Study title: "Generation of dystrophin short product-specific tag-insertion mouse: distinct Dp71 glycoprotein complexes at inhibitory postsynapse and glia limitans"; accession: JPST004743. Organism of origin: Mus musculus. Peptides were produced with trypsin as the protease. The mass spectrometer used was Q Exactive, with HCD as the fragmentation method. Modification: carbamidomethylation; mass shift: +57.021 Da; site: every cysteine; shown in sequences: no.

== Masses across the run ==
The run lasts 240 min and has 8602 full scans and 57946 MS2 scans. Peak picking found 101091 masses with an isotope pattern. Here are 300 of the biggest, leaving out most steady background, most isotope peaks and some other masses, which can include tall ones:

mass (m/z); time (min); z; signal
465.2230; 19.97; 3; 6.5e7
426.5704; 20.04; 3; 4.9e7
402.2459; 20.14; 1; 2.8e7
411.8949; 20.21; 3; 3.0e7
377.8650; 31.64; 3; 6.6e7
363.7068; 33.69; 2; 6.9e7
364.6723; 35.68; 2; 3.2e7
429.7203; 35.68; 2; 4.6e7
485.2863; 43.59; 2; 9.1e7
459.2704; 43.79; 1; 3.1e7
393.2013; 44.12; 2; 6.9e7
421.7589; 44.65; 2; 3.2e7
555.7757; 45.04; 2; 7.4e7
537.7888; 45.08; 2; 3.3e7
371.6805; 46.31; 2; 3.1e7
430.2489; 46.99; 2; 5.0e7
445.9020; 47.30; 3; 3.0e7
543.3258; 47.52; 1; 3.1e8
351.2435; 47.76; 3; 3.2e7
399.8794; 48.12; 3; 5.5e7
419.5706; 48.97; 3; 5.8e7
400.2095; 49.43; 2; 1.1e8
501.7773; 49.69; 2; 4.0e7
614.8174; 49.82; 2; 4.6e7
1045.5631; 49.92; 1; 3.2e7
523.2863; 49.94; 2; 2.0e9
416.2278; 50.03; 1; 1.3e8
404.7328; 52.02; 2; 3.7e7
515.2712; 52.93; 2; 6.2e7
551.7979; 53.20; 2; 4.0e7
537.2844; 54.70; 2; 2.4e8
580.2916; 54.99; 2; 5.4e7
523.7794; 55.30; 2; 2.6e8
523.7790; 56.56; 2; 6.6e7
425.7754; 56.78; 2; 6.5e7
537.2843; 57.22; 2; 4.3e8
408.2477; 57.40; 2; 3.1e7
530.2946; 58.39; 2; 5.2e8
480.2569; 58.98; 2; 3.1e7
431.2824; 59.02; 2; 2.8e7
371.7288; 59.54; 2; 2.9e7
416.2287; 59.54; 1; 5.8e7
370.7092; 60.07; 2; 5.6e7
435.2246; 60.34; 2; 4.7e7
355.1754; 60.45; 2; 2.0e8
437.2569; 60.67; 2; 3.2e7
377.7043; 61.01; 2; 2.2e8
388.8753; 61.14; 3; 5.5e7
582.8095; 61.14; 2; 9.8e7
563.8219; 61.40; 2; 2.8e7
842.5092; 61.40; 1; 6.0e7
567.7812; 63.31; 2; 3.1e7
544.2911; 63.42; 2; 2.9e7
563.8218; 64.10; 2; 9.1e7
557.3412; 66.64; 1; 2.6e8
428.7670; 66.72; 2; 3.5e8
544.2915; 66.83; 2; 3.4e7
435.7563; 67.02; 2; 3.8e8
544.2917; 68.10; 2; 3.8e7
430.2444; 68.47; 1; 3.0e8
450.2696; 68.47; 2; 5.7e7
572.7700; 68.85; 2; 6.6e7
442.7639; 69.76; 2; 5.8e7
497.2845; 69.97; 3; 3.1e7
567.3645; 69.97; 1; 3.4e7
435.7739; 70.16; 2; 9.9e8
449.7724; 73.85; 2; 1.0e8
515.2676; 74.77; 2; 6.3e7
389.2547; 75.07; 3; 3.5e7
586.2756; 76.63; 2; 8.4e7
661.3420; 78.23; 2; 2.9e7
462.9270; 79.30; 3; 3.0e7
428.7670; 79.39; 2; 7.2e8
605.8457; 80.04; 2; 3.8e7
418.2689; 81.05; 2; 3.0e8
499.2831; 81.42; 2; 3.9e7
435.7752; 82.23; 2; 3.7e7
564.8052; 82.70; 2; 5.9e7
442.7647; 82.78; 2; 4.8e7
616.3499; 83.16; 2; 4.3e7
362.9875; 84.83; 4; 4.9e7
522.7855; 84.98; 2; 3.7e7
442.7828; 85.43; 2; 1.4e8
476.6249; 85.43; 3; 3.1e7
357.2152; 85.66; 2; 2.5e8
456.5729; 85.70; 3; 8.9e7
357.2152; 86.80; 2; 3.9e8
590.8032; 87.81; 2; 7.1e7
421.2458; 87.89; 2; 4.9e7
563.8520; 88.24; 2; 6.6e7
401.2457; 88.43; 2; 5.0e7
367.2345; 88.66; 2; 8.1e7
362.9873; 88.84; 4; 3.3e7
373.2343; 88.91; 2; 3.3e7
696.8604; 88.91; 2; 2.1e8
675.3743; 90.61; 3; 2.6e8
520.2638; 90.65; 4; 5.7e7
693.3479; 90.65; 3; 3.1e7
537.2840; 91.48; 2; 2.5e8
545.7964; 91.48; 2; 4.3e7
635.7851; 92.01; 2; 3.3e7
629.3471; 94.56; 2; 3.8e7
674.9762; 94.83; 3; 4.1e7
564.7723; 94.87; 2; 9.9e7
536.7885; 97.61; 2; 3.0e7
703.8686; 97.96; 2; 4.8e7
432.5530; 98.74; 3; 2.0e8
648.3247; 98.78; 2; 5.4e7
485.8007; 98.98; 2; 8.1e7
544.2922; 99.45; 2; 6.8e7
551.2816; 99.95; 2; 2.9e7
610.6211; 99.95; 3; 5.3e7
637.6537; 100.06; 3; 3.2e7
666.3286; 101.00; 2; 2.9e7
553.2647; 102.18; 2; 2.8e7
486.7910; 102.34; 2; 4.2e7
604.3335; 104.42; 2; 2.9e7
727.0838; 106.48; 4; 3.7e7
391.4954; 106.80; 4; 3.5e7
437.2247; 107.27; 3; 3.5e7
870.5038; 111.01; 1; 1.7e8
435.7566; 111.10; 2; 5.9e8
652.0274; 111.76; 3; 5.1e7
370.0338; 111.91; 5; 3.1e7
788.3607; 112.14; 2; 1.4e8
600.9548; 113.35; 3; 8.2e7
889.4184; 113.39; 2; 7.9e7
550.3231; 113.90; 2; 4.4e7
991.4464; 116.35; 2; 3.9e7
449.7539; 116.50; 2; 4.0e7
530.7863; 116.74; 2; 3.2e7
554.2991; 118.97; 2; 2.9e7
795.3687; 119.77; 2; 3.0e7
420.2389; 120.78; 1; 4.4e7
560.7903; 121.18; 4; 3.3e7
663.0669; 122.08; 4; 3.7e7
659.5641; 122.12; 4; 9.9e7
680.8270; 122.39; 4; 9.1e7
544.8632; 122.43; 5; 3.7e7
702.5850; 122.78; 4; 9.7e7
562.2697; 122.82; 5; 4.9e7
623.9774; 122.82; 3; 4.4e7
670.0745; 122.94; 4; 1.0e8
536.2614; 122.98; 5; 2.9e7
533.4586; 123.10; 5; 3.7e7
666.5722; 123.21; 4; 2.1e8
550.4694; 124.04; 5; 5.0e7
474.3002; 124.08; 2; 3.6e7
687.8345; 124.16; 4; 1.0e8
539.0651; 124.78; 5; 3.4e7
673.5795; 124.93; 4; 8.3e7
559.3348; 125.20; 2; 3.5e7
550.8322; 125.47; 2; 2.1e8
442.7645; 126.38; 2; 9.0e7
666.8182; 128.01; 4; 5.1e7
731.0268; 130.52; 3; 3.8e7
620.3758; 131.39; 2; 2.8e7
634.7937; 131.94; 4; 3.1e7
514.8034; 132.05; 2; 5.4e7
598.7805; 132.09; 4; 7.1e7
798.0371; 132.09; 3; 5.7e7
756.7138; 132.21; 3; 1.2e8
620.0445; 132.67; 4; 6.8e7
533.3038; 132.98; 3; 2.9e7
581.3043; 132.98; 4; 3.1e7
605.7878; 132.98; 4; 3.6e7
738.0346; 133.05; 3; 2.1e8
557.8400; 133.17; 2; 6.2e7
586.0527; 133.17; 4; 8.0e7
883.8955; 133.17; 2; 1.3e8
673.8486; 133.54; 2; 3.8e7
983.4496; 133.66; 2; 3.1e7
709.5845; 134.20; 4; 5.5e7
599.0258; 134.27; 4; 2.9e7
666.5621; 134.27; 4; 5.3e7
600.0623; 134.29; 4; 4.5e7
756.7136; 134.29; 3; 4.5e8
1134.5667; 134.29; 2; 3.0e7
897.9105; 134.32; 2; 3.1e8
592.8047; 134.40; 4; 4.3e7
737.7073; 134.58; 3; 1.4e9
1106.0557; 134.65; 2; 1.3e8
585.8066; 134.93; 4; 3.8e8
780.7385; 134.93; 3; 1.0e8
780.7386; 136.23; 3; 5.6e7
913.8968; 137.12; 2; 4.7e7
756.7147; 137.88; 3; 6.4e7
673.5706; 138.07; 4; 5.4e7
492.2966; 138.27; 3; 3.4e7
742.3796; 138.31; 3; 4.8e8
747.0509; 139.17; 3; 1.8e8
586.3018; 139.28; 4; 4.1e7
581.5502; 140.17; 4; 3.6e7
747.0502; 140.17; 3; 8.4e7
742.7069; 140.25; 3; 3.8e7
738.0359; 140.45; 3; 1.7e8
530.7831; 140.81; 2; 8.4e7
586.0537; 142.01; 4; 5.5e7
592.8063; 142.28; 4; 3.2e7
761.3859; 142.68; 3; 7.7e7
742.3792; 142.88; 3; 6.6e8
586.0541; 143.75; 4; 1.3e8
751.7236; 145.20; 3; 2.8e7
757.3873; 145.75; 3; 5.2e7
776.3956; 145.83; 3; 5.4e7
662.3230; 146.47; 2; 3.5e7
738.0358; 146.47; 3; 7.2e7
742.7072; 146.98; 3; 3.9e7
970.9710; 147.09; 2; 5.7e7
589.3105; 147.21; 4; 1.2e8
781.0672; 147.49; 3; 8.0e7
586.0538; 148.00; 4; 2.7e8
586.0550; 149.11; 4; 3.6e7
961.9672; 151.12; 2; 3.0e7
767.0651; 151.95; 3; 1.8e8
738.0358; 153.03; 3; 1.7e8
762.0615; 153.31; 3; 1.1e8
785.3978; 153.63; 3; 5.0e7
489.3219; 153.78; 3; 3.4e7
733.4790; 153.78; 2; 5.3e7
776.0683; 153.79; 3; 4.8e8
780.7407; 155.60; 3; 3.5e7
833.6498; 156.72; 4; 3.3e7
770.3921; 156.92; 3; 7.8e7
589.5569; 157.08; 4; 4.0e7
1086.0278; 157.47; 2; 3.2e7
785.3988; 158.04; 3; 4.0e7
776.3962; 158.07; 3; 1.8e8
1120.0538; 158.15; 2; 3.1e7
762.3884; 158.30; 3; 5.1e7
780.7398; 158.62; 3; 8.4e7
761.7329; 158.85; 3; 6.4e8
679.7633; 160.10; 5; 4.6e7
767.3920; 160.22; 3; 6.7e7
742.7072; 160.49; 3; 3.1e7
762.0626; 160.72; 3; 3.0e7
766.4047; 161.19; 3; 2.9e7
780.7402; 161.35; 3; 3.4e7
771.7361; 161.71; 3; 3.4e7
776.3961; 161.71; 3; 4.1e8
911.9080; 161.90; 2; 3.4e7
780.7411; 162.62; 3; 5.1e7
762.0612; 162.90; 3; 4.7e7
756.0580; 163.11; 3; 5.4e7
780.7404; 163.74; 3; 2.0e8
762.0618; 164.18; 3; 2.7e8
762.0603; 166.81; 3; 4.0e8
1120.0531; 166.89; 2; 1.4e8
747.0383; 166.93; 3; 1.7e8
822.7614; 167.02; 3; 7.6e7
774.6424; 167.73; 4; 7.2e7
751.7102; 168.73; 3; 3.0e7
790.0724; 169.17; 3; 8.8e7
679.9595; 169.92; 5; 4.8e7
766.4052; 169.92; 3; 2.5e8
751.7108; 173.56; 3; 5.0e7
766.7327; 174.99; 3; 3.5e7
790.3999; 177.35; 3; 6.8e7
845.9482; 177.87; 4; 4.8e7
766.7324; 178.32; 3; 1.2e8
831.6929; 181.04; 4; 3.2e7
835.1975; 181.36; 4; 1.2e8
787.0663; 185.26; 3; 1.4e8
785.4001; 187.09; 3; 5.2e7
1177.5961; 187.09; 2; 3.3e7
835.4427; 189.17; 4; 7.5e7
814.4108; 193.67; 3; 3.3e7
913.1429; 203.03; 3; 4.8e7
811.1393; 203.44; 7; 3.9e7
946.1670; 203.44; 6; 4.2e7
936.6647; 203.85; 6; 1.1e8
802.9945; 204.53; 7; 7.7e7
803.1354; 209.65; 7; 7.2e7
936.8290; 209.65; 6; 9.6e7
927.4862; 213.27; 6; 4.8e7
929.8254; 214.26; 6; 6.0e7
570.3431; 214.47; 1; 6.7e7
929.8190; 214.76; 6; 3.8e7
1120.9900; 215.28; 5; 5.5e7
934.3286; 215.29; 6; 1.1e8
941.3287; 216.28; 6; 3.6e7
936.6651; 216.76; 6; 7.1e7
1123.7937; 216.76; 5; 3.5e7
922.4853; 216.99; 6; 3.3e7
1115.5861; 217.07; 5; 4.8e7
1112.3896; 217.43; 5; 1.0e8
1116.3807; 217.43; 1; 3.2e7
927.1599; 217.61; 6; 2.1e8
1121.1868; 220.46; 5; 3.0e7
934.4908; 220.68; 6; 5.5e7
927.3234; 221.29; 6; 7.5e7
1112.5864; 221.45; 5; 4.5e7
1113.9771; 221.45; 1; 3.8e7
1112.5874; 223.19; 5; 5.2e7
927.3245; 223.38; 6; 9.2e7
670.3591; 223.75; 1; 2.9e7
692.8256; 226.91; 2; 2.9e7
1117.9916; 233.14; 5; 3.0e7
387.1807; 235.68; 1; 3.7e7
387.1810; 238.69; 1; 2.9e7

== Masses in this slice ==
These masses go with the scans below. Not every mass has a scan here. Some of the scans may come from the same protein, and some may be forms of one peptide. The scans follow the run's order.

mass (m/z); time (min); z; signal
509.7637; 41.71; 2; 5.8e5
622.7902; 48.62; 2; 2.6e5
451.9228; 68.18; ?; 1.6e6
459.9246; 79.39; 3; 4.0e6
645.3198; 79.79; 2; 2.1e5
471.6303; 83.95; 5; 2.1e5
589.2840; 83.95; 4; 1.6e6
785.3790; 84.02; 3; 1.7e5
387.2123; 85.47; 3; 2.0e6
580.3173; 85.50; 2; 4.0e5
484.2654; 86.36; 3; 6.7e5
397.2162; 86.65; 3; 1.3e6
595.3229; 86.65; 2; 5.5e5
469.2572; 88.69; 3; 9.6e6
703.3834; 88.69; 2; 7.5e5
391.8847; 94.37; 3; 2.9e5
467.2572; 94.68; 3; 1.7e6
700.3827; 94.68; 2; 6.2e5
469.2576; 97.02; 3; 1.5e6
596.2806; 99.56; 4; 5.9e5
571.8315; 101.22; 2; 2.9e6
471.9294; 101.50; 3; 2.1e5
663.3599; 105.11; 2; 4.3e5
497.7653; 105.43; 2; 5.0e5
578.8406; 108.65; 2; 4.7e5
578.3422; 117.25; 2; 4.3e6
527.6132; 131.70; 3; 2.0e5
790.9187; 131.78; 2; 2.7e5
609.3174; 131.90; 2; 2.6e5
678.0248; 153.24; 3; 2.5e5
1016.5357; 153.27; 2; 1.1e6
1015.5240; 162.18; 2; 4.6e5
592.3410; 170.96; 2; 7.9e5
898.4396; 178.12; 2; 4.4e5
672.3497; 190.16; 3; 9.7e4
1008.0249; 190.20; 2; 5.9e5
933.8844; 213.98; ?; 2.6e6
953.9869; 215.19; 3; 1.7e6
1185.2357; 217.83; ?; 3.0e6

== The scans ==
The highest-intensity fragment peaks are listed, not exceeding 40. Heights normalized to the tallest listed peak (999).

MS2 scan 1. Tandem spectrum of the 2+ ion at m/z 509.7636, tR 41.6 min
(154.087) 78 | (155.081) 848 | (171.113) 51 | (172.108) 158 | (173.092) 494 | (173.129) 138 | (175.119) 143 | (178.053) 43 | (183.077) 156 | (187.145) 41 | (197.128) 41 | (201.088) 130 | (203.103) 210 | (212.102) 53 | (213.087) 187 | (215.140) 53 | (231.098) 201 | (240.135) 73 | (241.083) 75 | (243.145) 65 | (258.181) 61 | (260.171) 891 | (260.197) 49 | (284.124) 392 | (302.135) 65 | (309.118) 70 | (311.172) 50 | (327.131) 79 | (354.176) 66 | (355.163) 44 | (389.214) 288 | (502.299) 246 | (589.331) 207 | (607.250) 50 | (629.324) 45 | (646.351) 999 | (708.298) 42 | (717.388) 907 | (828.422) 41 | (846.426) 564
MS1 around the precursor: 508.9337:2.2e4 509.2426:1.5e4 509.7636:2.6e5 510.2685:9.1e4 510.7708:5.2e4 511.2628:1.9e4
Likeliest peptide: ATEAGSLEAR(me), leaning, 70%; or ATEAGSLE(me)AR, doubtful, 10%; or other, doubtful, 20%
The doubt is over which residue is modified.
Source protein: Rho guanine nucleotide exchange factor 2 (Arhgef2, Q60875), if the peptide is right
Peak assignments under the best match: 646.351: y6, 717.388: y7, 260.171: y2, 155.081: b2-H2O, 846.426: y8, 173.092: b2, 284.124: b3-H2O, 389.214: y3, 502.299: y4, 203.103: TE-CO internal, 589.331: y5, 231.098: TE internal, 213.087: TE-H2O internal, 172.108: y1-NH3, 183.077: EA-H2O internal, 201.088: EA internal, 302.135: b3, 243.145: y2-NH3, 629.324: y6-NH3, 355.163: b4-H2O, 828.422: y8-H2O

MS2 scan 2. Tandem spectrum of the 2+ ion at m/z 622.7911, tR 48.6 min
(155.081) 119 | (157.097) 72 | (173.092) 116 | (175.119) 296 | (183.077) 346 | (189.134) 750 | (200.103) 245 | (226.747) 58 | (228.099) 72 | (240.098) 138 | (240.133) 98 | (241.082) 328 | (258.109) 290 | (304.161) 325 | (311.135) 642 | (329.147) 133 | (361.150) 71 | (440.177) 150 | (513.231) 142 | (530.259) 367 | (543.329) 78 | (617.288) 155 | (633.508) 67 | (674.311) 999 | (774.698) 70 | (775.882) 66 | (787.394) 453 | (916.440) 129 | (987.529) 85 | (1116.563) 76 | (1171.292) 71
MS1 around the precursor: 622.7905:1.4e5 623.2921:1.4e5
Likeliest peptide: EAQELGSPED(me)R, tentative, 45%; or EAQELGSPEDR(me), doubtful, 35%; or EAQELGSPE(me)DR, doubtful, 5%
The doubt is over which residue is modified.
Source protein: Rho guanine nucleotide exchange factor 2 (Arhgef2, Q60875)
Peak assignments under the best match: 674.311: y6, 311.135: b3-H2O, 787.394: y7, 530.259: y4, 183.077: b2-H2O, 304.161: y2, 175.119: y1, 258.109: QE internal, 200.103: AQ internal, 617.288: y5, 440.177: b4-H2O, 513.231: y4-NH3, 240.098: QE-H2O internal, 329.147: b3, 916.440: y8, 173.092: a2

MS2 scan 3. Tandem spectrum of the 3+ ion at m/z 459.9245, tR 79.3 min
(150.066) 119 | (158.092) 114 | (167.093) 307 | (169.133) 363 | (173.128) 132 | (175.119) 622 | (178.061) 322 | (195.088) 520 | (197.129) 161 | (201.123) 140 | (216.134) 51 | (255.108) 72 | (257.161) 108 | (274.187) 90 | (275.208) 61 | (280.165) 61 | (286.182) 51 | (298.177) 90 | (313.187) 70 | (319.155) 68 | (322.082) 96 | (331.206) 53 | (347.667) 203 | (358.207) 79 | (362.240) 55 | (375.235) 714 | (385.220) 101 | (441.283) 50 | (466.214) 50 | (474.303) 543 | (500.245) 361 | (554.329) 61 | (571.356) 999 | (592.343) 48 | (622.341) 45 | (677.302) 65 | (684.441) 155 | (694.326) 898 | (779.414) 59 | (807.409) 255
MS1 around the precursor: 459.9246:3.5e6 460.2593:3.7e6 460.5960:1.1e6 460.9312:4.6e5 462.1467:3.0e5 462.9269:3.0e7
Likeliest peptide: GHDRLDLPVTVR, confident, 99%
Source protein: Rho guanine nucleotide exchange factor 2 (Arhgef2, Q60875)
Peak assignments: 571.356: y5, 694.326: b6, 375.235: y3, 175.119: y1, 474.303: y4, 195.088: b2, 169.133: PV-CO internal, 500.245: DRLD internal, 167.093: a2, 807.409: b7, 347.667: b6^2, 197.129: PV internal, 684.441: y6, 201.123: VT internal, 173.128: VT-CO internal, 158.092: y1-NH3, 257.161: y2-NH3, 385.220: DRL internal, 298.177: PVT internal, 274.187: y2, 358.207: y3-NH3, 677.302: b6-NH3, 554.329: y5-NH3, 280.165: PVT-H2O internal, 779.414: a7, 286.182: y5^2, 466.214: b4, 592.343: y10^2

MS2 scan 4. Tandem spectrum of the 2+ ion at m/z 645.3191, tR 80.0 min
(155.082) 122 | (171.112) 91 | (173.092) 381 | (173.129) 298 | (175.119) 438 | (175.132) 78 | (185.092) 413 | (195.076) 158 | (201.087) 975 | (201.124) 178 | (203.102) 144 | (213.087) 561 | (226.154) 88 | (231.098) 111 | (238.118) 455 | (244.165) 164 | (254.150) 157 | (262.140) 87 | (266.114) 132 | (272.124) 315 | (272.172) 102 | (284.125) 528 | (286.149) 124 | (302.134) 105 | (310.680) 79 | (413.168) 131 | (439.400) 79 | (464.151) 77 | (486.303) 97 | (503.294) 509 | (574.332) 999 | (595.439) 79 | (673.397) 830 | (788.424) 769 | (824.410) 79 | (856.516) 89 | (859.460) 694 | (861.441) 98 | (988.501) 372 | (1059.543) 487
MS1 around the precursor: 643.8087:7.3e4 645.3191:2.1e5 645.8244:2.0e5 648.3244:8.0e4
Likeliest peptide: ETAEADVASLNR(me), tentative, 45%; or other, tentative, 55%
Source protein: a variant or close relative of Isoform 2 of Tropomyosin alpha-3 chain (Tpm3, P21107-2), if the peptide is right
Peak assignments: 574.332: y5, 201.087: AE internal, 673.397: y6, 788.424: y7, 859.460: y8, 213.087: b2-H2O, 284.125: b3-H2O, 503.294: y4, 1059.543: y10, 173.092: TA internal, 988.501: y9, 272.124: AEA internal, 173.129: SL-CO internal, 201.124: SL internal, 203.102: a2, 413.168: b4-H2O, 286.149: y2-NH3, 155.082: TA-H2O internal, 231.098: b2, 302.134: b3, 171.112: VA internal

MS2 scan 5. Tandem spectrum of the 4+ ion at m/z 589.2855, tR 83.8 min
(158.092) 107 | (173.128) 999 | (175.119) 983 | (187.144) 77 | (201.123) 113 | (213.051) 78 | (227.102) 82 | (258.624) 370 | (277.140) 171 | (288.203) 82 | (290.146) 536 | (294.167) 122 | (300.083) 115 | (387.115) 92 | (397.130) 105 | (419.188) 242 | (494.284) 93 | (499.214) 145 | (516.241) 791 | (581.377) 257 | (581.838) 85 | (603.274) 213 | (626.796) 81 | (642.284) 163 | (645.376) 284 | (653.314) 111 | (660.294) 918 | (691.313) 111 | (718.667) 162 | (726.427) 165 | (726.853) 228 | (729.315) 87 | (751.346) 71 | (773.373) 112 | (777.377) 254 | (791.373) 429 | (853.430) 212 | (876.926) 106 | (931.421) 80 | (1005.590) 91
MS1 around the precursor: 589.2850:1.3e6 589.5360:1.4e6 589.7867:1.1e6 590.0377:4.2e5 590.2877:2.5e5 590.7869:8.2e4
Likeliest peptide: SLHRPFDDREAQELGSPEDR, confident, 99%
Source protein: Rho guanine nucleotide exchange factor 2 (Arhgef2, Q60875)
Peak assignments: 173.128: a2, 175.119: y1, 660.294: y6, 516.241: y4, 290.146: y2, 791.373: b13^2, 258.624: y4^2, 419.188: y3, 726.853: b12^2, 603.274: y5, 853.430: b7, 642.284: y6-H2O, 718.667: y18^3, 499.214: y4-NH3, 294.167: HR internal, 201.123: b2, 773.373: y7, 158.092: y1-NH3, 494.284: b4, 227.102: PE internal, 751.346: y13^2

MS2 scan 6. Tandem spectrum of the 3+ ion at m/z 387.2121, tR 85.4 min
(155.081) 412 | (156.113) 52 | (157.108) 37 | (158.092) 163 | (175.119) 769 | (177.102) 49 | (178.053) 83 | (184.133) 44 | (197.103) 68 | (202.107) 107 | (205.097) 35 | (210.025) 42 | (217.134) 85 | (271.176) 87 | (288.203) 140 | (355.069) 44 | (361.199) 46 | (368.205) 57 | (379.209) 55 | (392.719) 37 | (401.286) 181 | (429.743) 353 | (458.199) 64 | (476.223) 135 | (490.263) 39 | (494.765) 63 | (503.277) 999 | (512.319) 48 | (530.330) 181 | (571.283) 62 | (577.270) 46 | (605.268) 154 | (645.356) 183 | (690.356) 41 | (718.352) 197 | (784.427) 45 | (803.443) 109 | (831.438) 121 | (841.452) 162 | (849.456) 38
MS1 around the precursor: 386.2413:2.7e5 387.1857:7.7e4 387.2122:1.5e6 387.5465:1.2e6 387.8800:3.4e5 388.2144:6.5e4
Likeliest peptide: GPFGRDELLR, confident, 99%
Source protein: Rho guanine nucleotide exchange factor 2 (Arhgef2, Q60875)
Peak assignments: 503.277: y8^2, 175.119: y1, 155.081: b2, 429.743: y7^2, 645.356: y5, 530.330: y4, 401.286: y3, 158.092: y1-NH3, 841.452: y7-NH3, 288.203: y2, 476.223: FGRD internal, 271.176: y2-NH3, 458.199: GRDE internal, 494.765: y8-NH3^2, 368.205: y9^3, 177.102: FG-CO internal, 512.319: y4-H2O, 361.199: FGR internal, 784.427: y6-NH3, 392.719: y6-NH3^2, 157.108: y1-H2O, 205.097: FG internal

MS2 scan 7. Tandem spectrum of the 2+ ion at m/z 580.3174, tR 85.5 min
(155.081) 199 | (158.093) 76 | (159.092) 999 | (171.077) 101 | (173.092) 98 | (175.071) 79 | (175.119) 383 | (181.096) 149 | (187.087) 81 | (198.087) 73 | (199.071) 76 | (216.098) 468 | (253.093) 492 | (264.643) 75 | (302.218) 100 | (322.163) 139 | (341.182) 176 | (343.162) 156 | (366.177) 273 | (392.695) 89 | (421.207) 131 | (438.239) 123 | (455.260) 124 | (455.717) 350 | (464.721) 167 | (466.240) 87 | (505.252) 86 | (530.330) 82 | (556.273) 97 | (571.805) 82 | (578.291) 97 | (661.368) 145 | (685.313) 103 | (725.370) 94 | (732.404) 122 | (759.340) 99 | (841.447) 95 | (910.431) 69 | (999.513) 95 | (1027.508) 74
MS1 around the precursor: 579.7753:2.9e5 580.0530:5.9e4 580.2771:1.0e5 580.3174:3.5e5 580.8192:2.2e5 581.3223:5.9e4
The same neutral mass as scan 6, at another charge and at about the same time. Shared peaks include scan 6's b2, y1 and y4.
Likeliest peptide: GPFGRDELLR, fairly confident, 90%
Source protein: Rho guanine nucleotide exchange factor 2 (Arhgef2, Q60875)
Peak assignments: 175.119: y1, 155.081: b2, 759.340: b7, 841.447: y7-NH3, 530.330: y4, 571.805: parent-NH3^2, 158.093: y1-NH3

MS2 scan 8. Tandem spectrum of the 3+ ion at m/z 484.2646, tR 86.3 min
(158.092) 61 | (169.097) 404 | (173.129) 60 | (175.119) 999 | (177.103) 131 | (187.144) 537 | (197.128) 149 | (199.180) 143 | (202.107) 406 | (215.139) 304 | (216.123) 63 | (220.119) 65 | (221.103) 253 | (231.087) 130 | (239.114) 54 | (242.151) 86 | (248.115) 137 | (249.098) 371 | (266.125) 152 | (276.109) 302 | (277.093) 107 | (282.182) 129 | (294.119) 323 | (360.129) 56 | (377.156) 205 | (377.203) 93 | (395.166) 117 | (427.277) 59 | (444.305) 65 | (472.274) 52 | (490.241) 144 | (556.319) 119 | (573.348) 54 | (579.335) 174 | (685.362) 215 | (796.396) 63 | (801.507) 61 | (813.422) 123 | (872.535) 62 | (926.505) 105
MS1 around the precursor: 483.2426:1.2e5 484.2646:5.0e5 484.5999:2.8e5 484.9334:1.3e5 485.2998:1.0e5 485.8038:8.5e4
Likeliest peptide: (fo)-QHTLLQEELRR, fairly confident, 85%; or other, doubtful, 15%
Source protein: Rho guanine nucleotide exchange factor 2 (Arhgef2, Q60875)
Peak assignments: 175.119: y1, 187.144: TL-CO internal, 294.119: b2, 215.139: TL internal, 276.109: b2-H2O, 221.103: HT-H2O internal, 685.362: y5-NH3, 377.156: b3-H2O, 579.335: y9^2, 266.125: a2, 197.128: TL-H2O internal, 490.241: b4-H2O, 813.422: y6-NH3, 556.319: y4-NH3, 395.166: b3, 277.093: b2-NH3, 926.505: y7-NH3, 242.151: LQ internal, 444.305: y3, 158.092: y1-NH3, 427.277: y3-NH3, 239.114: HT internal, 573.348: y4, 472.274: y7^2

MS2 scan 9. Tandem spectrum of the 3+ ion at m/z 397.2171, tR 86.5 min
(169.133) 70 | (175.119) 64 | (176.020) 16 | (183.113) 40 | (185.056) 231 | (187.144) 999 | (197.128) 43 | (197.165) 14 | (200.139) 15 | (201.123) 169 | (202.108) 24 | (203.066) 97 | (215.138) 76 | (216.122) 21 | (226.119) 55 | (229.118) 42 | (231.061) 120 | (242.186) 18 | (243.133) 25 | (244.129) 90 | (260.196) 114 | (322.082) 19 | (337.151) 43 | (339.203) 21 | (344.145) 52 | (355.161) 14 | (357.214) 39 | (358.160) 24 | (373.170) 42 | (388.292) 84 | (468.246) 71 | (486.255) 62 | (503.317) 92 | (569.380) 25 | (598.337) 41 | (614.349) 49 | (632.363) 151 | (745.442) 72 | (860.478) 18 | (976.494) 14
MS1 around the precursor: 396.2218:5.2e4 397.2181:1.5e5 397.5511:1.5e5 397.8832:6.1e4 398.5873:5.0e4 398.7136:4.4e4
Likeliest peptide: TIDDLEDKLK, confident, 99%
Source protein: Isoform 2 of Tropomyosin alpha-3 chain (Tpm3, P21107-2) (or a close relative)
Peak assignments: 187.144: a2, 201.123: ID-CO internal, 632.363: y5, 231.061: DD internal, 260.196: y2, 203.066: DD-CO internal, 503.317: y4, 244.129: DK internal, 388.292: y3, 215.138: b2, 745.442: y6, 486.255: LEDK internal, 344.145: IDD internal, 614.349: y5-H2O, 197.128: b2-H2O, 229.118: ID internal, 373.170: EDK internal, 357.214: DKL internal, 243.133: LE internal, 358.160: DLE internal, 860.478: y7, 242.186: y2-H2O, 355.161: EDK-H2O internal

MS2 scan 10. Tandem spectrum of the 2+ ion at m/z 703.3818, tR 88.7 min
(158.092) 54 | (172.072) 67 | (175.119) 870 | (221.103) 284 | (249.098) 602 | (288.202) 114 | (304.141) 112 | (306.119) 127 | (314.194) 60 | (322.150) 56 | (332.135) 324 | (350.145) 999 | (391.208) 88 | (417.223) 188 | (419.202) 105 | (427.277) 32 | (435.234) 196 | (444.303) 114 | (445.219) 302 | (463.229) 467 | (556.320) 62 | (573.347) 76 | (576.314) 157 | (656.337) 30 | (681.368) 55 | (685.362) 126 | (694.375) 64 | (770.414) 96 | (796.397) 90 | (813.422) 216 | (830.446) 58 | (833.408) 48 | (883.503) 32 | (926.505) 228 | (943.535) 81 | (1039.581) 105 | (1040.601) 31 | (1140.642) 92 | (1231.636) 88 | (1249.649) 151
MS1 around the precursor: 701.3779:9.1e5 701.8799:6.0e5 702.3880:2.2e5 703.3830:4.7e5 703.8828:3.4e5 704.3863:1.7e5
Compared with scan 8, the neutral mass is about 45.02 Da lighter. The peaks in common include that scan's y1, y3 and y4. Moved by the same mass: that scan's b2 to 249.098, b3 to 350.145.
Likeliest peptide: (pyro)-QHTLLQEELRR, confident, 99%
Source protein: Rho guanine nucleotide exchange factor 2 (Arhgef2, Q60875)
Peak assignments: 350.145: b3, 175.119: y1, 249.098: b2, 463.229: b4, 332.135: b3-H2O, 445.219: b4-H2O, 221.103: a2, 926.505: y7-NH3, 813.422: y6-NH3, 435.234: a4, 576.314: b5, 685.362: y5-NH3, 444.303: y3, 1039.581: y8-NH3, 1140.642: y9-NH3, 1231.636: b10, 943.535: y7, 573.347: y4, 694.375: parent-H2O^2, 556.320: y4-NH3, 314.194: y2-NH3, 830.446: y6, 322.150: a3, 158.092: y1-NH3, 833.408: b7, 427.277: y3-NH3

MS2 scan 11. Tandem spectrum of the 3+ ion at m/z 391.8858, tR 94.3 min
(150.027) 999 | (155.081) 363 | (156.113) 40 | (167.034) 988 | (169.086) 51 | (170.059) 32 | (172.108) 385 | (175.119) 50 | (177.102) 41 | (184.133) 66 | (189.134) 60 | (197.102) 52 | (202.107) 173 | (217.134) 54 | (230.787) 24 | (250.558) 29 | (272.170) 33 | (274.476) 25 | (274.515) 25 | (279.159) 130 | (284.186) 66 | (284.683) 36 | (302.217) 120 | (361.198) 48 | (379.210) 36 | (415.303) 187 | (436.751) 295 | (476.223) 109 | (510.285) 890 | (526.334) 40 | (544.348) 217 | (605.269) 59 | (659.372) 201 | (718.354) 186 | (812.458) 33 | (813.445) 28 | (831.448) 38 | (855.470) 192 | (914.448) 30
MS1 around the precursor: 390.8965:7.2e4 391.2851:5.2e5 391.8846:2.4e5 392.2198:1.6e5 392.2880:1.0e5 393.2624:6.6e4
Relative to scan 7, this peptide measures about 14.02 Da heavier. Recurring here: that scan's b2. Shifted by that mass: that scan's y1 to 189.134, y4 to 544.348.
Likeliest peptide: GPFGRDELLR(me), fairly confident, 90%
Source protein: Rho guanine nucleotide exchange factor 2 (Arhgef2, Q60875)
Peak assignments: 510.285: y8^2, 172.108: y1-NH3, 155.081: b2, 436.751: y7^2, 544.348: y4, 659.372: y5, 855.470: y7-NH3, 415.303: y3, 302.217: y2, 476.223: FGRD internal, 189.134: y1, 361.198: FGR internal, 526.334: y4-H2O

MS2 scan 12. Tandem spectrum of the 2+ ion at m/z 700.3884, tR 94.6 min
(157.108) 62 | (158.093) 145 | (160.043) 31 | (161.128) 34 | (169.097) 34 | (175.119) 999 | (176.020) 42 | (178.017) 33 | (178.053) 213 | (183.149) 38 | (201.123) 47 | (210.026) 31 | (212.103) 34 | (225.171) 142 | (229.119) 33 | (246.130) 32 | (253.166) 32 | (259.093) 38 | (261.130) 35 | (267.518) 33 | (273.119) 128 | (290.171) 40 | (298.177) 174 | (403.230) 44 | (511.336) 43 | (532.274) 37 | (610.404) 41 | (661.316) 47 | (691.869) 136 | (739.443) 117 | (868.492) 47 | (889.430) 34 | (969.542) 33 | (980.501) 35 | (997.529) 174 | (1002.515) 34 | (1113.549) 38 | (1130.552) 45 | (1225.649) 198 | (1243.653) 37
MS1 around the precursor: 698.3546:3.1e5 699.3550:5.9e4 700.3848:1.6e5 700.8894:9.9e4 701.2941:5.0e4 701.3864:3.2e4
Likeliest peptide: RIQLVEEELDR, fairly confident, 90%
Source protein: Isoform 2 of Tropomyosin alpha-3 chain (Tpm3, P21107-2) (or a close relative)
Peak assignments: 175.119: y1, 1225.649: b10, 997.529: b8, 158.093: y1-NH3, 691.869: parent-NH3^2, 273.119: y2-NH3, 739.443: b6, 157.108: y1-H2O, 201.123: VE-CO internal, 661.316: y5, 868.492: b7, 403.230: y3, 511.336: b4, 610.404: b5, 259.093: EE internal, 1113.549: y9-NH3, 1243.653: y10, 532.274: y4, 980.501: b8-NH3, 889.430: y7, 1002.515: y8, 229.119: VE internal, 969.542: a8, 253.166: b2-NH3

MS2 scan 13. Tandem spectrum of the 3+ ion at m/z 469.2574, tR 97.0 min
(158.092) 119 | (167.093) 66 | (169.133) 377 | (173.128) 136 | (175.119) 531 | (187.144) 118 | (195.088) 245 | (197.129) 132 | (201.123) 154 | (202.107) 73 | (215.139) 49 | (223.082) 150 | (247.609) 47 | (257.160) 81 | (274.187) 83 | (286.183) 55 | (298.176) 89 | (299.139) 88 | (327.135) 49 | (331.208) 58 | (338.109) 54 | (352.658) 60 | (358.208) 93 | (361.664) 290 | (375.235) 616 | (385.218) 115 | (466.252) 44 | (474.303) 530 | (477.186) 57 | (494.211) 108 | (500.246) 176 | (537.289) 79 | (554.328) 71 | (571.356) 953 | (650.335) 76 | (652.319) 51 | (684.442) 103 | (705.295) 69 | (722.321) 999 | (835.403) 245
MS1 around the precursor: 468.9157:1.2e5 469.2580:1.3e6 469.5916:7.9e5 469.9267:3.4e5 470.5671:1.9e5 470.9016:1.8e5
Against scan 3, the neutral mass is about 28.00 Da heavier. Shared peaks include that scan's y1, y2, y3, y4, y5, y5^2 and y6. Shifted by that mass, divided by the ion's charge: scan 3's b2 to 223.082, b4 to 494.211, b6 to 722.321, b6^2 to 361.664, b7 to 835.403.
Likeliest peptide: (fo)-GHDRLDLPVTVR, fairly confident, 90%
Source protein: Rho guanine nucleotide exchange factor 2 (Arhgef2, Q60875)
Peak assignments: 722.321: b6, 571.356: y5, 375.235: y3, 175.119: y1, 474.303: y4, 169.133: PV-CO internal, 361.664: b6^2, 195.088: a2, 835.403: b7, 500.246: DRLD internal, 201.123: VT internal, 223.082: b2, 173.128: VT-CO internal, 197.129: PV internal, 158.092: y1-NH3, 385.218: DRL internal, 494.211: b4, 684.442: y6, 358.208: y3-NH3, 298.176: PVT internal, 274.187: y2, 257.160: y2-NH3, 554.328: y5-NH3, 705.295: b6-NH3, 352.658: b6-H2O^2, 477.186: b4-NH3, 286.183: y5^2, 338.109: b3, 247.609: b4^2

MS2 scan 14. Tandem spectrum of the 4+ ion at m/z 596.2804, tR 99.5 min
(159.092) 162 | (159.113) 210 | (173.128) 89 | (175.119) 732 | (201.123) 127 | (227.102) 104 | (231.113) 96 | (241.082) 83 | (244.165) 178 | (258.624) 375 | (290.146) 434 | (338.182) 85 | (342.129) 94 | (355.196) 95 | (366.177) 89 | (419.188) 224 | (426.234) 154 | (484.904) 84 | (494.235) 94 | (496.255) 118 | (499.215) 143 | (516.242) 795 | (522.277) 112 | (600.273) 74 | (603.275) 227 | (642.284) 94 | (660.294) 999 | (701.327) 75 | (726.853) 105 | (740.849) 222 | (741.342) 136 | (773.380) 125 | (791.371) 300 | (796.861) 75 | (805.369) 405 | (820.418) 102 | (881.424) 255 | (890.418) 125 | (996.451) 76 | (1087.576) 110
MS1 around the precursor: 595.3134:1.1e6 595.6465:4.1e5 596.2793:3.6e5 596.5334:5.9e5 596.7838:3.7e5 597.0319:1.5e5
Against scan 5, this peptide measures about 27.98 Da heavier. Recurring here: that scan's y1, y2, y3, y4, y4^2, y5, y6 and y7. Shifted by that mass, divided by the ion's charge: that scan's b7 to 881.424, b12^2 to 740.849, b13^2 to 805.369.
Likeliest peptide: (fo)-SLHRPFDDREAQELGSPEDR, fairly confident, 85%; or other, doubtful, 15%
Source protein: Rho guanine nucleotide exchange factor 2 (Arhgef2, Q60875)
Peak assignments: 660.294: y6, 516.242: y4, 175.119: y1, 290.146: y2, 805.369: b13^2, 258.624: y4^2, 881.424: b7, 603.275: y5, 419.188: y3, 740.849: b12^2, 499.215: y4-NH3, 201.123: a2, 890.418: b15^2, 773.380: y7, 522.277: b4, 227.102: PE internal, 355.196: LGSP internal, 342.129: PED internal, 494.235: b12^3, 642.284: y6-H2O, 366.177: b3, 338.182: a3, 996.451: b8, 796.861: b13-NH3^2

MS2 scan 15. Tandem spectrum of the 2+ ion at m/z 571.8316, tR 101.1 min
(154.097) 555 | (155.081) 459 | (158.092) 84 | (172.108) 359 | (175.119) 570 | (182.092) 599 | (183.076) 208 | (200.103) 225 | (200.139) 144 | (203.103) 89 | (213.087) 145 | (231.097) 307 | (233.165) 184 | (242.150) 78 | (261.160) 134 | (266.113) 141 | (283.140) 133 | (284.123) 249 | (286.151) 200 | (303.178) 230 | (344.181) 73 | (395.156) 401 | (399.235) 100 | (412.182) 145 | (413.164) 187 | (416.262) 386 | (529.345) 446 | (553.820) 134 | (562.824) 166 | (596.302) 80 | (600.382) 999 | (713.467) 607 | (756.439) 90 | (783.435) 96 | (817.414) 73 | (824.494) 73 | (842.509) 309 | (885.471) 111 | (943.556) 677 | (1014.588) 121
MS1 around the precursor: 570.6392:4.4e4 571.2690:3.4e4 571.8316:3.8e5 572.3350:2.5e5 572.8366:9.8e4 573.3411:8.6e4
Likeliest peptide: QATELALLQR, confident, 99%
Source protein: Rho guanine nucleotide exchange factor 2 (Arhgef2, Q60875)
Peak assignments: 600.382: y5, 943.556: y8, 713.467: y6, 182.092: b2-H2O, 175.119: y1, 529.345: y4, 416.262: y3, 172.108: a2, 842.509: y7, 231.097: TE internal, 284.123: b3-NH3, 303.178: y2, 200.103: b2, 183.076: b2-NH3, 286.151: y2-NH3, 413.164: b4-NH3, 562.824: parent-H2O^2, 412.182: b4-H2O, 213.087: TE-H2O internal, 283.140: b3-H2O, 1014.588: y9, 399.235: y3-NH3, 203.103: TE-CO internal, 158.092: y1-NH3, 596.302: b6-H2O, 242.150: LQ internal, 344.181: TEL internal, 824.494: y7-H2O

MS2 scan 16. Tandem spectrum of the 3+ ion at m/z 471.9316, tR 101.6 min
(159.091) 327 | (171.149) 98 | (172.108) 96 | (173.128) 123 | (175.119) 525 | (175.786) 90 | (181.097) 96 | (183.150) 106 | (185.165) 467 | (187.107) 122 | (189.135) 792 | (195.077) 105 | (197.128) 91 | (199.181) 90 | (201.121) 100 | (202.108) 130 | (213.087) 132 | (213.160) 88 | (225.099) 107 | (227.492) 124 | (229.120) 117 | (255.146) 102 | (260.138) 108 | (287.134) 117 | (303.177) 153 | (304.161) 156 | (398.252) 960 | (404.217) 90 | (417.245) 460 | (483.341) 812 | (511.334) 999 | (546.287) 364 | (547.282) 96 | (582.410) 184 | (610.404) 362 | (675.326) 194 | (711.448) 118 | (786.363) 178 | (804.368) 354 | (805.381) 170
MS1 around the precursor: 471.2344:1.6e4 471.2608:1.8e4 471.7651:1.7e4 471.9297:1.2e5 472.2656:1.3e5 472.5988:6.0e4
Compared with scan 12, this peptide measures about 14.01 Da heavier. Recurring here: that scan's b4 and b5. Moved by the same mass: that scan's y1 to 189.135, y3 to 417.245, y4 to 546.287, y5 to 675.326.
Likeliest peptide: RIQLVEEELDR(me), tentative, 60%; or RIQLVEEELD(me)R, doubtful, 30%
The doubt is over which residue is modified.
Source protein: Isoform 2 of Tropomyosin alpha-3 chain (Tpm3, P21107-2) (or a close relative)
Peak assignments under the best match: 511.334: b4, 398.252: b3, 483.341: a4, 189.135: y1, 185.165: LV-CO internal, 417.245: y3, 546.287: y4, 610.404: b5, 804.368: y6, 675.326: y5, 582.410: a5, 786.363: y6-H2O, 304.161: y2, 229.120: VE internal, 287.134: y2-NH3, 201.121: VE-CO internal, 172.108: y1-NH3, 213.160: LV internal

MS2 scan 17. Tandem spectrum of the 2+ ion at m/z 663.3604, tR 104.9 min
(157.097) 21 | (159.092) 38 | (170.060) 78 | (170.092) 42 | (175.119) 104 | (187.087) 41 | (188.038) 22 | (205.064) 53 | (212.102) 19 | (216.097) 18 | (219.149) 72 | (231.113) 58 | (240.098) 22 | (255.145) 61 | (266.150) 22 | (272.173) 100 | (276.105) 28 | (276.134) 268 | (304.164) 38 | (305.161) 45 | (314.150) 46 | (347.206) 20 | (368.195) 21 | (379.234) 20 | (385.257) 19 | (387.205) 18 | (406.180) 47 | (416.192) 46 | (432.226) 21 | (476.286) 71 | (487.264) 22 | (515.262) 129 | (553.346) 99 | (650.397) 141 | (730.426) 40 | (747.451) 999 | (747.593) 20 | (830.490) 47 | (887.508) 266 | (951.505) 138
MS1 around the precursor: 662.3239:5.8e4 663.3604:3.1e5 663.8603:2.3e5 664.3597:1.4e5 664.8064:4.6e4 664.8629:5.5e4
Likeliest peptide: AGFVGM(ox)PPPALPR, confident, 99%
Source protein: Rho guanine nucleotide exchange factor 2 (Arhgef2, Q60875)
Peak assignments: 747.451: y7, 276.134: b3, 887.508: y9-CH4SO, 650.397: y6, 951.505: y9, 515.262: b6-CH4SO, 175.119: y1, 272.173: y2, 553.346: y5, 476.286: PPPAL internal, 255.145: y2-NH3, 205.064: GM(ox) internal, 830.490: y8-CH4SO, 730.426: y7-NH3, 304.164: GFV internal, 266.150: PPA internal, 157.097: VG internal, 432.226: b5, 379.234: PPAL internal, 385.257: y3

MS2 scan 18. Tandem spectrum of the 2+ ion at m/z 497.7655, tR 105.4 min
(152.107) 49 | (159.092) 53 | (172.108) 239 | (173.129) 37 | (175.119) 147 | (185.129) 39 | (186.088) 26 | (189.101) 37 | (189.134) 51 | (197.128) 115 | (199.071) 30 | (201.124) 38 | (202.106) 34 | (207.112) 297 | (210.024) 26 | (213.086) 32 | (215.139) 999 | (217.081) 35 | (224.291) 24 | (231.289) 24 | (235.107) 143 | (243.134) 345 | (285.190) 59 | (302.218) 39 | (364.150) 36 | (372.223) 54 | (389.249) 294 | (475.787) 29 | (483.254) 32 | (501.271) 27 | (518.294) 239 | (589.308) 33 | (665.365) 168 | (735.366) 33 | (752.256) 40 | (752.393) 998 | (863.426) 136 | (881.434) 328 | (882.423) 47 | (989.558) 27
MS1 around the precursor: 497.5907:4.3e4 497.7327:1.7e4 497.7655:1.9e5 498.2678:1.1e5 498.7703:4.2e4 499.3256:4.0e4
Likeliest peptide: LESFESLR(me), fairly confident, 90%
Source protein: Rho guanine nucleotide exchange factor 2 (Arhgef2, Q60875)
Peak assignments: 215.139: a2, 752.393: y6, 243.134: b2, 881.434: y7, 207.112: SF-CO internal, 389.249: y3, 518.294: y4, 172.108: y1-NH3, 665.365: y5, 235.107: SF internal, 863.426: y7-H2O, 285.190: y2-NH3, 372.223: y3-NH3, 189.134: y1, 302.218: y2, 201.124: SL internal, 173.129: SL-CO internal, 364.150: ESF internal, 217.081: ES internal, 735.366: y6-NH3, 199.071: ES-H2O internal, 501.271: y4-NH3

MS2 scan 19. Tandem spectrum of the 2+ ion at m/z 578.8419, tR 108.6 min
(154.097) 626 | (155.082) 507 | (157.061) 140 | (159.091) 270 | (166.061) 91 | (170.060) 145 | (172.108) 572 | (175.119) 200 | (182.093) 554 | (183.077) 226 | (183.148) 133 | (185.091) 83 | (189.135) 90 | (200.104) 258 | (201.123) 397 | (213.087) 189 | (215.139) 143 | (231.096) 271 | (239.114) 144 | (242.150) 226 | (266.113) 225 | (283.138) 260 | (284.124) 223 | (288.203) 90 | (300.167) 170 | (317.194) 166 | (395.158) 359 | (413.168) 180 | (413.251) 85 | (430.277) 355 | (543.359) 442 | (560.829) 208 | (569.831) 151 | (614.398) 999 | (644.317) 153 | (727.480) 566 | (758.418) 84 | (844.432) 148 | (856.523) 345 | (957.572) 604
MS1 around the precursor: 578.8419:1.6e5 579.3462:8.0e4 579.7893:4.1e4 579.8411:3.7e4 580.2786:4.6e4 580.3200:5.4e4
Compared with scan 15, the neutral mass is about 14.02 Da heavier. Shared peaks include scan 15's b2. Moved by the same mass: scan 15's y1 to 189.135, y2 to 317.194, y3 to 430.277, y4 to 543.359, y5 to 614.398.
Likeliest peptide: QATELALLQR(me), fairly confident, 90%
Source protein: Rho guanine nucleotide exchange factor 2 (Arhgef2, Q60875)
Peak assignments: 614.398: y5, 957.572: y8, 172.108: a2, 727.480: y6, 182.093: b2-H2O, 543.359: y4, 430.277: y3, 856.523: y7, 231.096: TE internal, 283.138: b3-H2O, 200.104: b2, 183.077: b2-NH3, 242.150: LQ internal, 284.124: b3-NH3, 213.087: TE-H2O internal, 413.168: b4-NH3, 300.167: y2-NH3, 317.194: y2, 569.831: parent-H2O^2, 189.135: y1, 413.251: y3-NH3

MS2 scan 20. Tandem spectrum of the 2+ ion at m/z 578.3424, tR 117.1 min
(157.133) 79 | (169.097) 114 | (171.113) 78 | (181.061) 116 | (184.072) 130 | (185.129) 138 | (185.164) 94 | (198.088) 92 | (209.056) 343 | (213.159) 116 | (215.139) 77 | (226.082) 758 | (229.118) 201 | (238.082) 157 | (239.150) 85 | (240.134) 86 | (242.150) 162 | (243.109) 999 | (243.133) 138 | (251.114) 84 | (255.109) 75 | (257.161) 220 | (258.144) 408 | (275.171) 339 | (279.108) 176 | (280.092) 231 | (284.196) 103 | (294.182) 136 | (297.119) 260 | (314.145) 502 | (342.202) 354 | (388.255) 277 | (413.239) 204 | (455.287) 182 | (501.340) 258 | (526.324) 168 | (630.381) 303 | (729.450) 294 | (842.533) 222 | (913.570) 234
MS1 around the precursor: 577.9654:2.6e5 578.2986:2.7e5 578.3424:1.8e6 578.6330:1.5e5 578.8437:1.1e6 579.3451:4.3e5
Likeliest peptide: NQALVELLQK, confident, 99%
Source protein: Rho guanine nucleotide exchange factor 2 (Arhgef2, Q60875)
Peak assignments: 243.109: b2, 226.082: b2-NH3, 314.145: b3, 258.144: y2-NH3, 342.202: LVE internal, 275.171: y2, 630.381: y5, 729.450: y6, 388.255: y3, 297.119: b3-NH3, 501.340: y4, 913.570: y8, 842.533: y7, 257.161: y2-H2O, 413.239: ALVE internal, 229.118: VE internal, 455.287: LVEL internal, 242.150: LQ internal, 243.133: EL internal, 185.129: AL internal, 213.159: LV internal, 284.196: ALV internal, 185.164: LV-CO internal, 157.133: AL-CO internal, 215.139: EL-CO internal

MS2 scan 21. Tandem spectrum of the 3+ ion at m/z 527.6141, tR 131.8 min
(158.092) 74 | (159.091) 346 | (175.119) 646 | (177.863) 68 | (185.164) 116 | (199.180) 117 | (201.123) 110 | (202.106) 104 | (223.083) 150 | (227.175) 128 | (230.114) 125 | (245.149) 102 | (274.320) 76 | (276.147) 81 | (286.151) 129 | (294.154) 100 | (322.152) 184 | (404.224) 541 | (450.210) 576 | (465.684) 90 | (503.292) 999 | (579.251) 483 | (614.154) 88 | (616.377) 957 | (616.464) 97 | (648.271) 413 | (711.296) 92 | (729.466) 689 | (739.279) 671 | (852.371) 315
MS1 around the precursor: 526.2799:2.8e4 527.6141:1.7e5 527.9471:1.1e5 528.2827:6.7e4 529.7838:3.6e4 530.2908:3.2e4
Likeliest peptide: (fo)-HGVQECILLVTQR, fairly confident, 90%
Source protein: Rho guanine nucleotide exchange factor 2 (Arhgef2, Q60875)
Peak assignments: 503.292: y4, 616.377: y5, 729.466: y6, 739.279: b6, 175.119: y1, 450.210: b4, 404.224: y3, 579.251: b5, 852.371: b7, 322.152: b3, 223.083: b2, 286.151: y2-NH3, 227.175: IL internal, 230.114: TQ internal, 199.180: IL-CO internal, 201.123: VT internal, 294.154: a3, 158.092: y1-NH3

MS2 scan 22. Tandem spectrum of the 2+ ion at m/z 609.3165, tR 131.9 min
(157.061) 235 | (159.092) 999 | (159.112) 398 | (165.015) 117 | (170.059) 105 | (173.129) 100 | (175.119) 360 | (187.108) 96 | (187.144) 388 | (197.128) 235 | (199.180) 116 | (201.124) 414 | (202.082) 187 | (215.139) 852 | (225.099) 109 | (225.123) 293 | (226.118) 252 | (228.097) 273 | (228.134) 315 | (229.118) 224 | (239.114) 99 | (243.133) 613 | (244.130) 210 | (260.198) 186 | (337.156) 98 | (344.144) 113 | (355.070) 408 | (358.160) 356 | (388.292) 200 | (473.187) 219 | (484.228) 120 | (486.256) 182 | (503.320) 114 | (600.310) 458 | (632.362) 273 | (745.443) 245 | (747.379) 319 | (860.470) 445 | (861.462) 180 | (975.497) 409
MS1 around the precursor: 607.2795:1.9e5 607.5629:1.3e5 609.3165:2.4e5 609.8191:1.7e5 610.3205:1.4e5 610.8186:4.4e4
Against scan 9, the neutral mass is about 27.99 Da heavier. The peaks in common include that scan's y2, y3, y4, y5, y6 and y7. Shifted by that mass: that scan's b2 to 243.133.
Likeliest peptide: (fo)-TIDDLEDKLK, leaning, 80%; or T(fo)IDDLEDKLK, doubtful, 5%; or other, doubtful, 15%
The doubt is over which residue is modified.
Source protein: Isoform 2 of Tropomyosin alpha-3 chain (Tpm3, P21107-2) (or a close relative)
Peak assignments under the best match: 215.139: a2, 243.133: b2, 600.310: parent-H2O^2, 860.470: y7, 201.124: ID-CO internal, 975.497: y8, 358.160: b3, 225.123: b2-H2O, 632.362: y5, 745.443: y6, 229.118: ID internal, 473.187: b4, 244.130: DK internal, 388.292: y3, 260.198: y2, 486.256: LEDK internal, 503.320: y4, 344.144: IDD internal

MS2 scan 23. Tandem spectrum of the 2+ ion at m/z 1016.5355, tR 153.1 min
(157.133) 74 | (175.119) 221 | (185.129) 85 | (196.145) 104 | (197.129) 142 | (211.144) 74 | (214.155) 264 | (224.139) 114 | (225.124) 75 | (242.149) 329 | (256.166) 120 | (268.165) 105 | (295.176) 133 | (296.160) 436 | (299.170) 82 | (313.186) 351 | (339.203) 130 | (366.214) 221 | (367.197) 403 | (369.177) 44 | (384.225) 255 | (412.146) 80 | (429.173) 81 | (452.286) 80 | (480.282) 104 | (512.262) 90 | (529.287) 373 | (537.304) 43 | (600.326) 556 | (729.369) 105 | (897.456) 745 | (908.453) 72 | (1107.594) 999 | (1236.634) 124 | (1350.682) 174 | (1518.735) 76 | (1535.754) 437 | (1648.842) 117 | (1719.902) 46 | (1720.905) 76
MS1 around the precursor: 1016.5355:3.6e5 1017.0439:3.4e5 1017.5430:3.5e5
Likeliest peptide: QLAALGQNEPLPAEAPWAR, confident, 99%
Source protein: Rho guanine nucleotide exchange factor 2 (Arhgef2, Q60875)
Peak assignments: 1107.594: y10, 897.456: y8, 600.326: y5, 1535.754: y14, 296.160: b3-NH3, 367.197: b4-NH3, 529.287: y4, 313.186: b3, 242.149: b2, 214.155: a2, 384.225: b4, 366.214: b4-H2O, 175.119: y1, 1350.682: y12, 295.176: b3-H2O, 1236.634: y11, 256.166: LAA internal, 1648.842: y15, 224.139: b2-H2O, 729.369: y6, 480.282: b5-NH3, 512.262: y4-NH3, 185.129: LA internal, 299.170: LGQ internal, 429.173: GQNE internal, 1518.735: y14-NH3, 225.124: b2-NH3, 157.133: LA-CO internal, 211.144: PL internal, 908.453: b9-NH3, 369.177: PAEA internal, 537.304: b6-NH3

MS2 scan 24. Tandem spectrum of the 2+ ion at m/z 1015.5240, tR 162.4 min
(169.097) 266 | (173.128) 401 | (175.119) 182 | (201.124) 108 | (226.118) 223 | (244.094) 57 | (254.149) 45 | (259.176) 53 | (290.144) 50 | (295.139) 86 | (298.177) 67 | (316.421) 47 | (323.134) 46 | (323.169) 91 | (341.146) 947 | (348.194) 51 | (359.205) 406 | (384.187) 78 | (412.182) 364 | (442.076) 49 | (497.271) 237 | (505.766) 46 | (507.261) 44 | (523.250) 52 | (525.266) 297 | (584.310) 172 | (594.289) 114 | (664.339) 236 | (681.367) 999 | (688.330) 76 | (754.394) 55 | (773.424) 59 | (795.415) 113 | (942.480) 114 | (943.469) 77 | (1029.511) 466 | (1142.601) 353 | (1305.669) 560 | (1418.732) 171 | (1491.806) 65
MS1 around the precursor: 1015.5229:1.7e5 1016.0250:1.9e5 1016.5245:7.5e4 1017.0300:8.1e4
Likeliest peptide: SLPAGDALYLSFNPPQPSR, confident, 99%
Source protein: Rho guanine nucleotide exchange factor 2 (Arhgef2, Q60875)
Peak assignments: 681.367: y6, 341.146: PAGD internal, 1305.669: y11, 1029.511: y9, 359.205: y3, 173.128: a2, 412.182: PAGDA internal, 1142.601: y10, 525.266: PAGDAL internal, 169.097: PA internal, 664.339: y6-NH3, 226.118: PQ internal, 175.119: y1, 584.310: y5, 1418.732: y12, 594.289: b7-H2O, 942.480: y8, 795.415: y7, 201.124: b2, 323.169: PPQ internal, 298.177: b3, 244.094: AGD internal, 523.250: b6-H2O, 348.194: ALY internal

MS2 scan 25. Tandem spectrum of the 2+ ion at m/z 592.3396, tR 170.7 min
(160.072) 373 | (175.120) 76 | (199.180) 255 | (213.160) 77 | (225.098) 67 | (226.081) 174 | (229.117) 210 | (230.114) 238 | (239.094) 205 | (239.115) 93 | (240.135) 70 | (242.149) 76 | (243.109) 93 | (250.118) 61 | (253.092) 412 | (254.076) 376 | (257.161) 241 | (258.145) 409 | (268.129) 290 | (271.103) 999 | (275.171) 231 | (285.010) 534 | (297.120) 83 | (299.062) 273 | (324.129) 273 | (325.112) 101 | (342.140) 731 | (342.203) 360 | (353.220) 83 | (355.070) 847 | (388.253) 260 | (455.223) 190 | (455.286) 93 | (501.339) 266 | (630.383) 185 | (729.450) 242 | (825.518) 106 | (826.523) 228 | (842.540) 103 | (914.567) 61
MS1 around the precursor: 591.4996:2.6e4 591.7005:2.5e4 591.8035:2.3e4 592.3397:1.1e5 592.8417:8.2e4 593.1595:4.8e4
Against scan 20, the neutral mass is about 27.99 Da heavier. Recurring here: scan 20's y2, y3, y4, y5, y6 and y7. Shifted by that mass: scan 20's b2 to 271.103, b3 to 342.140.
Likeliest peptide: (fo)-NQALVELLQK, leaning, 80%; or other, doubtful, 20%
Source protein: Rho guanine nucleotide exchange factor 2 (Arhgef2, Q60875), if the peptide is right
Peak assignments: 271.103: b2, 342.140: b3, 253.092: b2-H2O, 258.145: y2-NH3, 254.076: b2-NH3, 342.203: LVE internal, 324.129: b3-H2O, 501.339: y4, 388.253: y3, 729.450: y6, 257.161: y2-H2O, 275.171: y2, 229.117: VE internal, 455.223: b4, 630.383: y5, 842.540: y7, 325.112: b3-NH3, 243.109: a2, 455.286: LVEL internal, 213.160: LV internal, 242.149: LQ internal

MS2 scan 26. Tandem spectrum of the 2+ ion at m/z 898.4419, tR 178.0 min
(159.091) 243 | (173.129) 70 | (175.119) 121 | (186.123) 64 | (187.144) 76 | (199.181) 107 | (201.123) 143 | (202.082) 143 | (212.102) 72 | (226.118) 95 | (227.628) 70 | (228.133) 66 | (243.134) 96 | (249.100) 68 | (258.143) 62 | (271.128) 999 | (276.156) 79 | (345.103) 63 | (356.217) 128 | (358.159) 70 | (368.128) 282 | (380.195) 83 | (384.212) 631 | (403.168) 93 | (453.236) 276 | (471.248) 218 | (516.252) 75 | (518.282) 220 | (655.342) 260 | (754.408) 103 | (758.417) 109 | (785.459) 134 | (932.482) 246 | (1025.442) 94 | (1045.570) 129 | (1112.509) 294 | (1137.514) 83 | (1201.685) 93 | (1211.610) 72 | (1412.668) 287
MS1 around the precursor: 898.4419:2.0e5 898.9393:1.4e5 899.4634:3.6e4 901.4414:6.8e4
Likeliest peptide: (fo)-ELLSNVDQDVHELEK, fairly confident, 90%
Source protein: Rho guanine nucleotide exchange factor 2 (Arhgef2, Q60875)
Peak assignments: 271.128: b2, 384.212: b3, 1112.509: y9, 1412.668: y12, 453.236: b4-H2O, 655.342: y5, 518.282: y4, 471.248: b4, 202.082: SN internal, 201.123: LS internal, 356.217: a3, 754.408: y6, 243.134: a2, 1025.442: b9-NH3, 380.195: HEL internal, 276.156: y2, 173.129: LS-CO internal, 258.143: y2-H2O

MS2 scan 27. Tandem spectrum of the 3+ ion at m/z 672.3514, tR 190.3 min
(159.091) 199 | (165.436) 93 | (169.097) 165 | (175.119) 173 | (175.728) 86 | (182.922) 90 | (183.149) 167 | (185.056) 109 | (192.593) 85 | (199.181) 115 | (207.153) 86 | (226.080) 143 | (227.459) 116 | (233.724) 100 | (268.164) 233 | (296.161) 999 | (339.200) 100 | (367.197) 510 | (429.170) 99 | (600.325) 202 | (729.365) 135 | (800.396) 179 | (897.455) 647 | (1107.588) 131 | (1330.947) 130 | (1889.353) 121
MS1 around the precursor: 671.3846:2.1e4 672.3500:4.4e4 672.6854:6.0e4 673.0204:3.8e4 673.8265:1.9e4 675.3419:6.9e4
Against scan 23, the neutral mass is about 17.02 Da lighter. Recurring here: that scan's y1, y5, y6, y8 and y10. Moved by the same mass: that scan's b3 to 296.161, b4 to 367.197.
Likeliest peptide: (pyro)-QLAALGQNEPLPAEAPWAR, fairly confident, 90%
Source protein: Rho guanine nucleotide exchange factor 2 (Arhgef2, Q60875)
Peak assignments: 296.161: b3, 897.455: y8, 367.197: b4, 268.164: a3, 600.325: y5, 159.091: Imm-W, 800.396: y7, 175.119: y1, 169.097: PA internal, 729.365: y6, 1107.588: y10, 339.200: a4, 429.170: GQNE internal

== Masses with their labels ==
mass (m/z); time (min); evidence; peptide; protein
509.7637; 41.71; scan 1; ATEAGSLEAR(me) (uncertain); Arhgef2, if the peptide is right
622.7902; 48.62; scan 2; EAQELGSPED(me)R (site uncertain); Arhgef2
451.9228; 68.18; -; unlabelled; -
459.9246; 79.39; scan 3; GHDRLDLPVTVR; Arhgef2
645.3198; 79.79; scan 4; ETAEADVASLNR(me) (only a guess); a variant or close relative of Tpm3, if the peptide is right
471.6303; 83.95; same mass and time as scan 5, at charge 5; SLHRPFDDREAQELGSPEDR; Arhgef2
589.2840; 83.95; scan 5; SLHRPFDDREAQELGSPEDR; Arhgef2
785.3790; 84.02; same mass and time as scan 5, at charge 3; SLHRPFDDREAQELGSPEDR; Arhgef2
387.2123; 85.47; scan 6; GPFGRDELLR; Arhgef2
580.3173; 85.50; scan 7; GPFGRDELLR; Arhgef2
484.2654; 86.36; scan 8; (fo)-QHTLLQEELRR; Arhgef2
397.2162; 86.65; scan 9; TIDDLEDKLK; Tpm3 (or a close relative)
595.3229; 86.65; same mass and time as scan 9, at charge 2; TIDDLEDKLK; Tpm3 (or a close relative)
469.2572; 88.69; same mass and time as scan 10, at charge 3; (pyro)-QHTLLQEELRR; Arhgef2
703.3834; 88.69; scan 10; (pyro)-QHTLLQEELRR; Arhgef2
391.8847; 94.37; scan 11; GPFGRDELLR(me); Arhgef2
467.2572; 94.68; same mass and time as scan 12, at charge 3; RIQLVEEELDR; Tpm3 (or a close relative)
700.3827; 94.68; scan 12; RIQLVEEELDR; Tpm3 (or a close relative)
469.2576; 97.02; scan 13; (fo)-GHDRLDLPVTVR; Arhgef2
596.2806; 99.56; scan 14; (fo)-SLHRPFDDREAQELGSPEDR; Arhgef2
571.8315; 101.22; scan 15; QATELALLQR; Arhgef2
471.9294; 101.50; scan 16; RIQLVEEELDR(me) (site uncertain); Tpm3 (or a close relative)
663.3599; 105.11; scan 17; AGFVGM(ox)PPPALPR; Arhgef2
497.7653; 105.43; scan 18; LESFESLR(me); Arhgef2
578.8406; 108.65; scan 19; QATELALLQR(me); Arhgef2
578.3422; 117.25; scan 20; NQALVELLQK; Arhgef2
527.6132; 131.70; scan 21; (fo)-HGVQECILLVTQR; Arhgef2
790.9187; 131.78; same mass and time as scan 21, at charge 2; (fo)-HGVQECILLVTQR; Arhgef2
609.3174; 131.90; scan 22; (fo)-TIDDLEDKLK (site uncertain); Tpm3 (or a close relative)
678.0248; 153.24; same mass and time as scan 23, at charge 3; QLAALGQNEPLPAEAPWAR; Arhgef2
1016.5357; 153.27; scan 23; QLAALGQNEPLPAEAPWAR; Arhgef2
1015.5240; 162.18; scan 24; SLPAGDALYLSFNPPQPSR; Arhgef2
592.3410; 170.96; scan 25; (fo)-NQALVELLQK (uncertain); Arhgef2, if the peptide is right
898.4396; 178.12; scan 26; (fo)-ELLSNVDQDVHELEK; Arhgef2
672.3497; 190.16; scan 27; (pyro)-QLAALGQNEPLPAEAPWAR; Arhgef2
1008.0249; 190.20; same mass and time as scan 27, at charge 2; (pyro)-QLAALGQNEPLPAEAPWAR; Arhgef2
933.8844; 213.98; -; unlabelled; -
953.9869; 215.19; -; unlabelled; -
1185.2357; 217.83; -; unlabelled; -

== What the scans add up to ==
- Scans 2, 3, 5, 6, 7, 8, 10, 11, 13, 14, 15, 17, 18, 19, 20, 21, 23, 24, 26 and 27: 13 peptides of Rho guanine nucleotide exchange factor 2 (Arhgef2, Q60875). These scans cover residues 379-391, 425-439, 462-471, 602-611, 627-639, 644-651, 799-819, 858-876 and 885-935 of its 985 residues. Scans 1 and 25 may belong here too.
- Scans 9, 12, 16 and 22: 2 peptides of Isoform 2 of Tropomyosin alpha-3 chain (Tpm3, P21107-2). These scans cover residues 55-65 and 216-225 of its 248 residues. Each could also come from a close relative. Scan 4 may belong here too.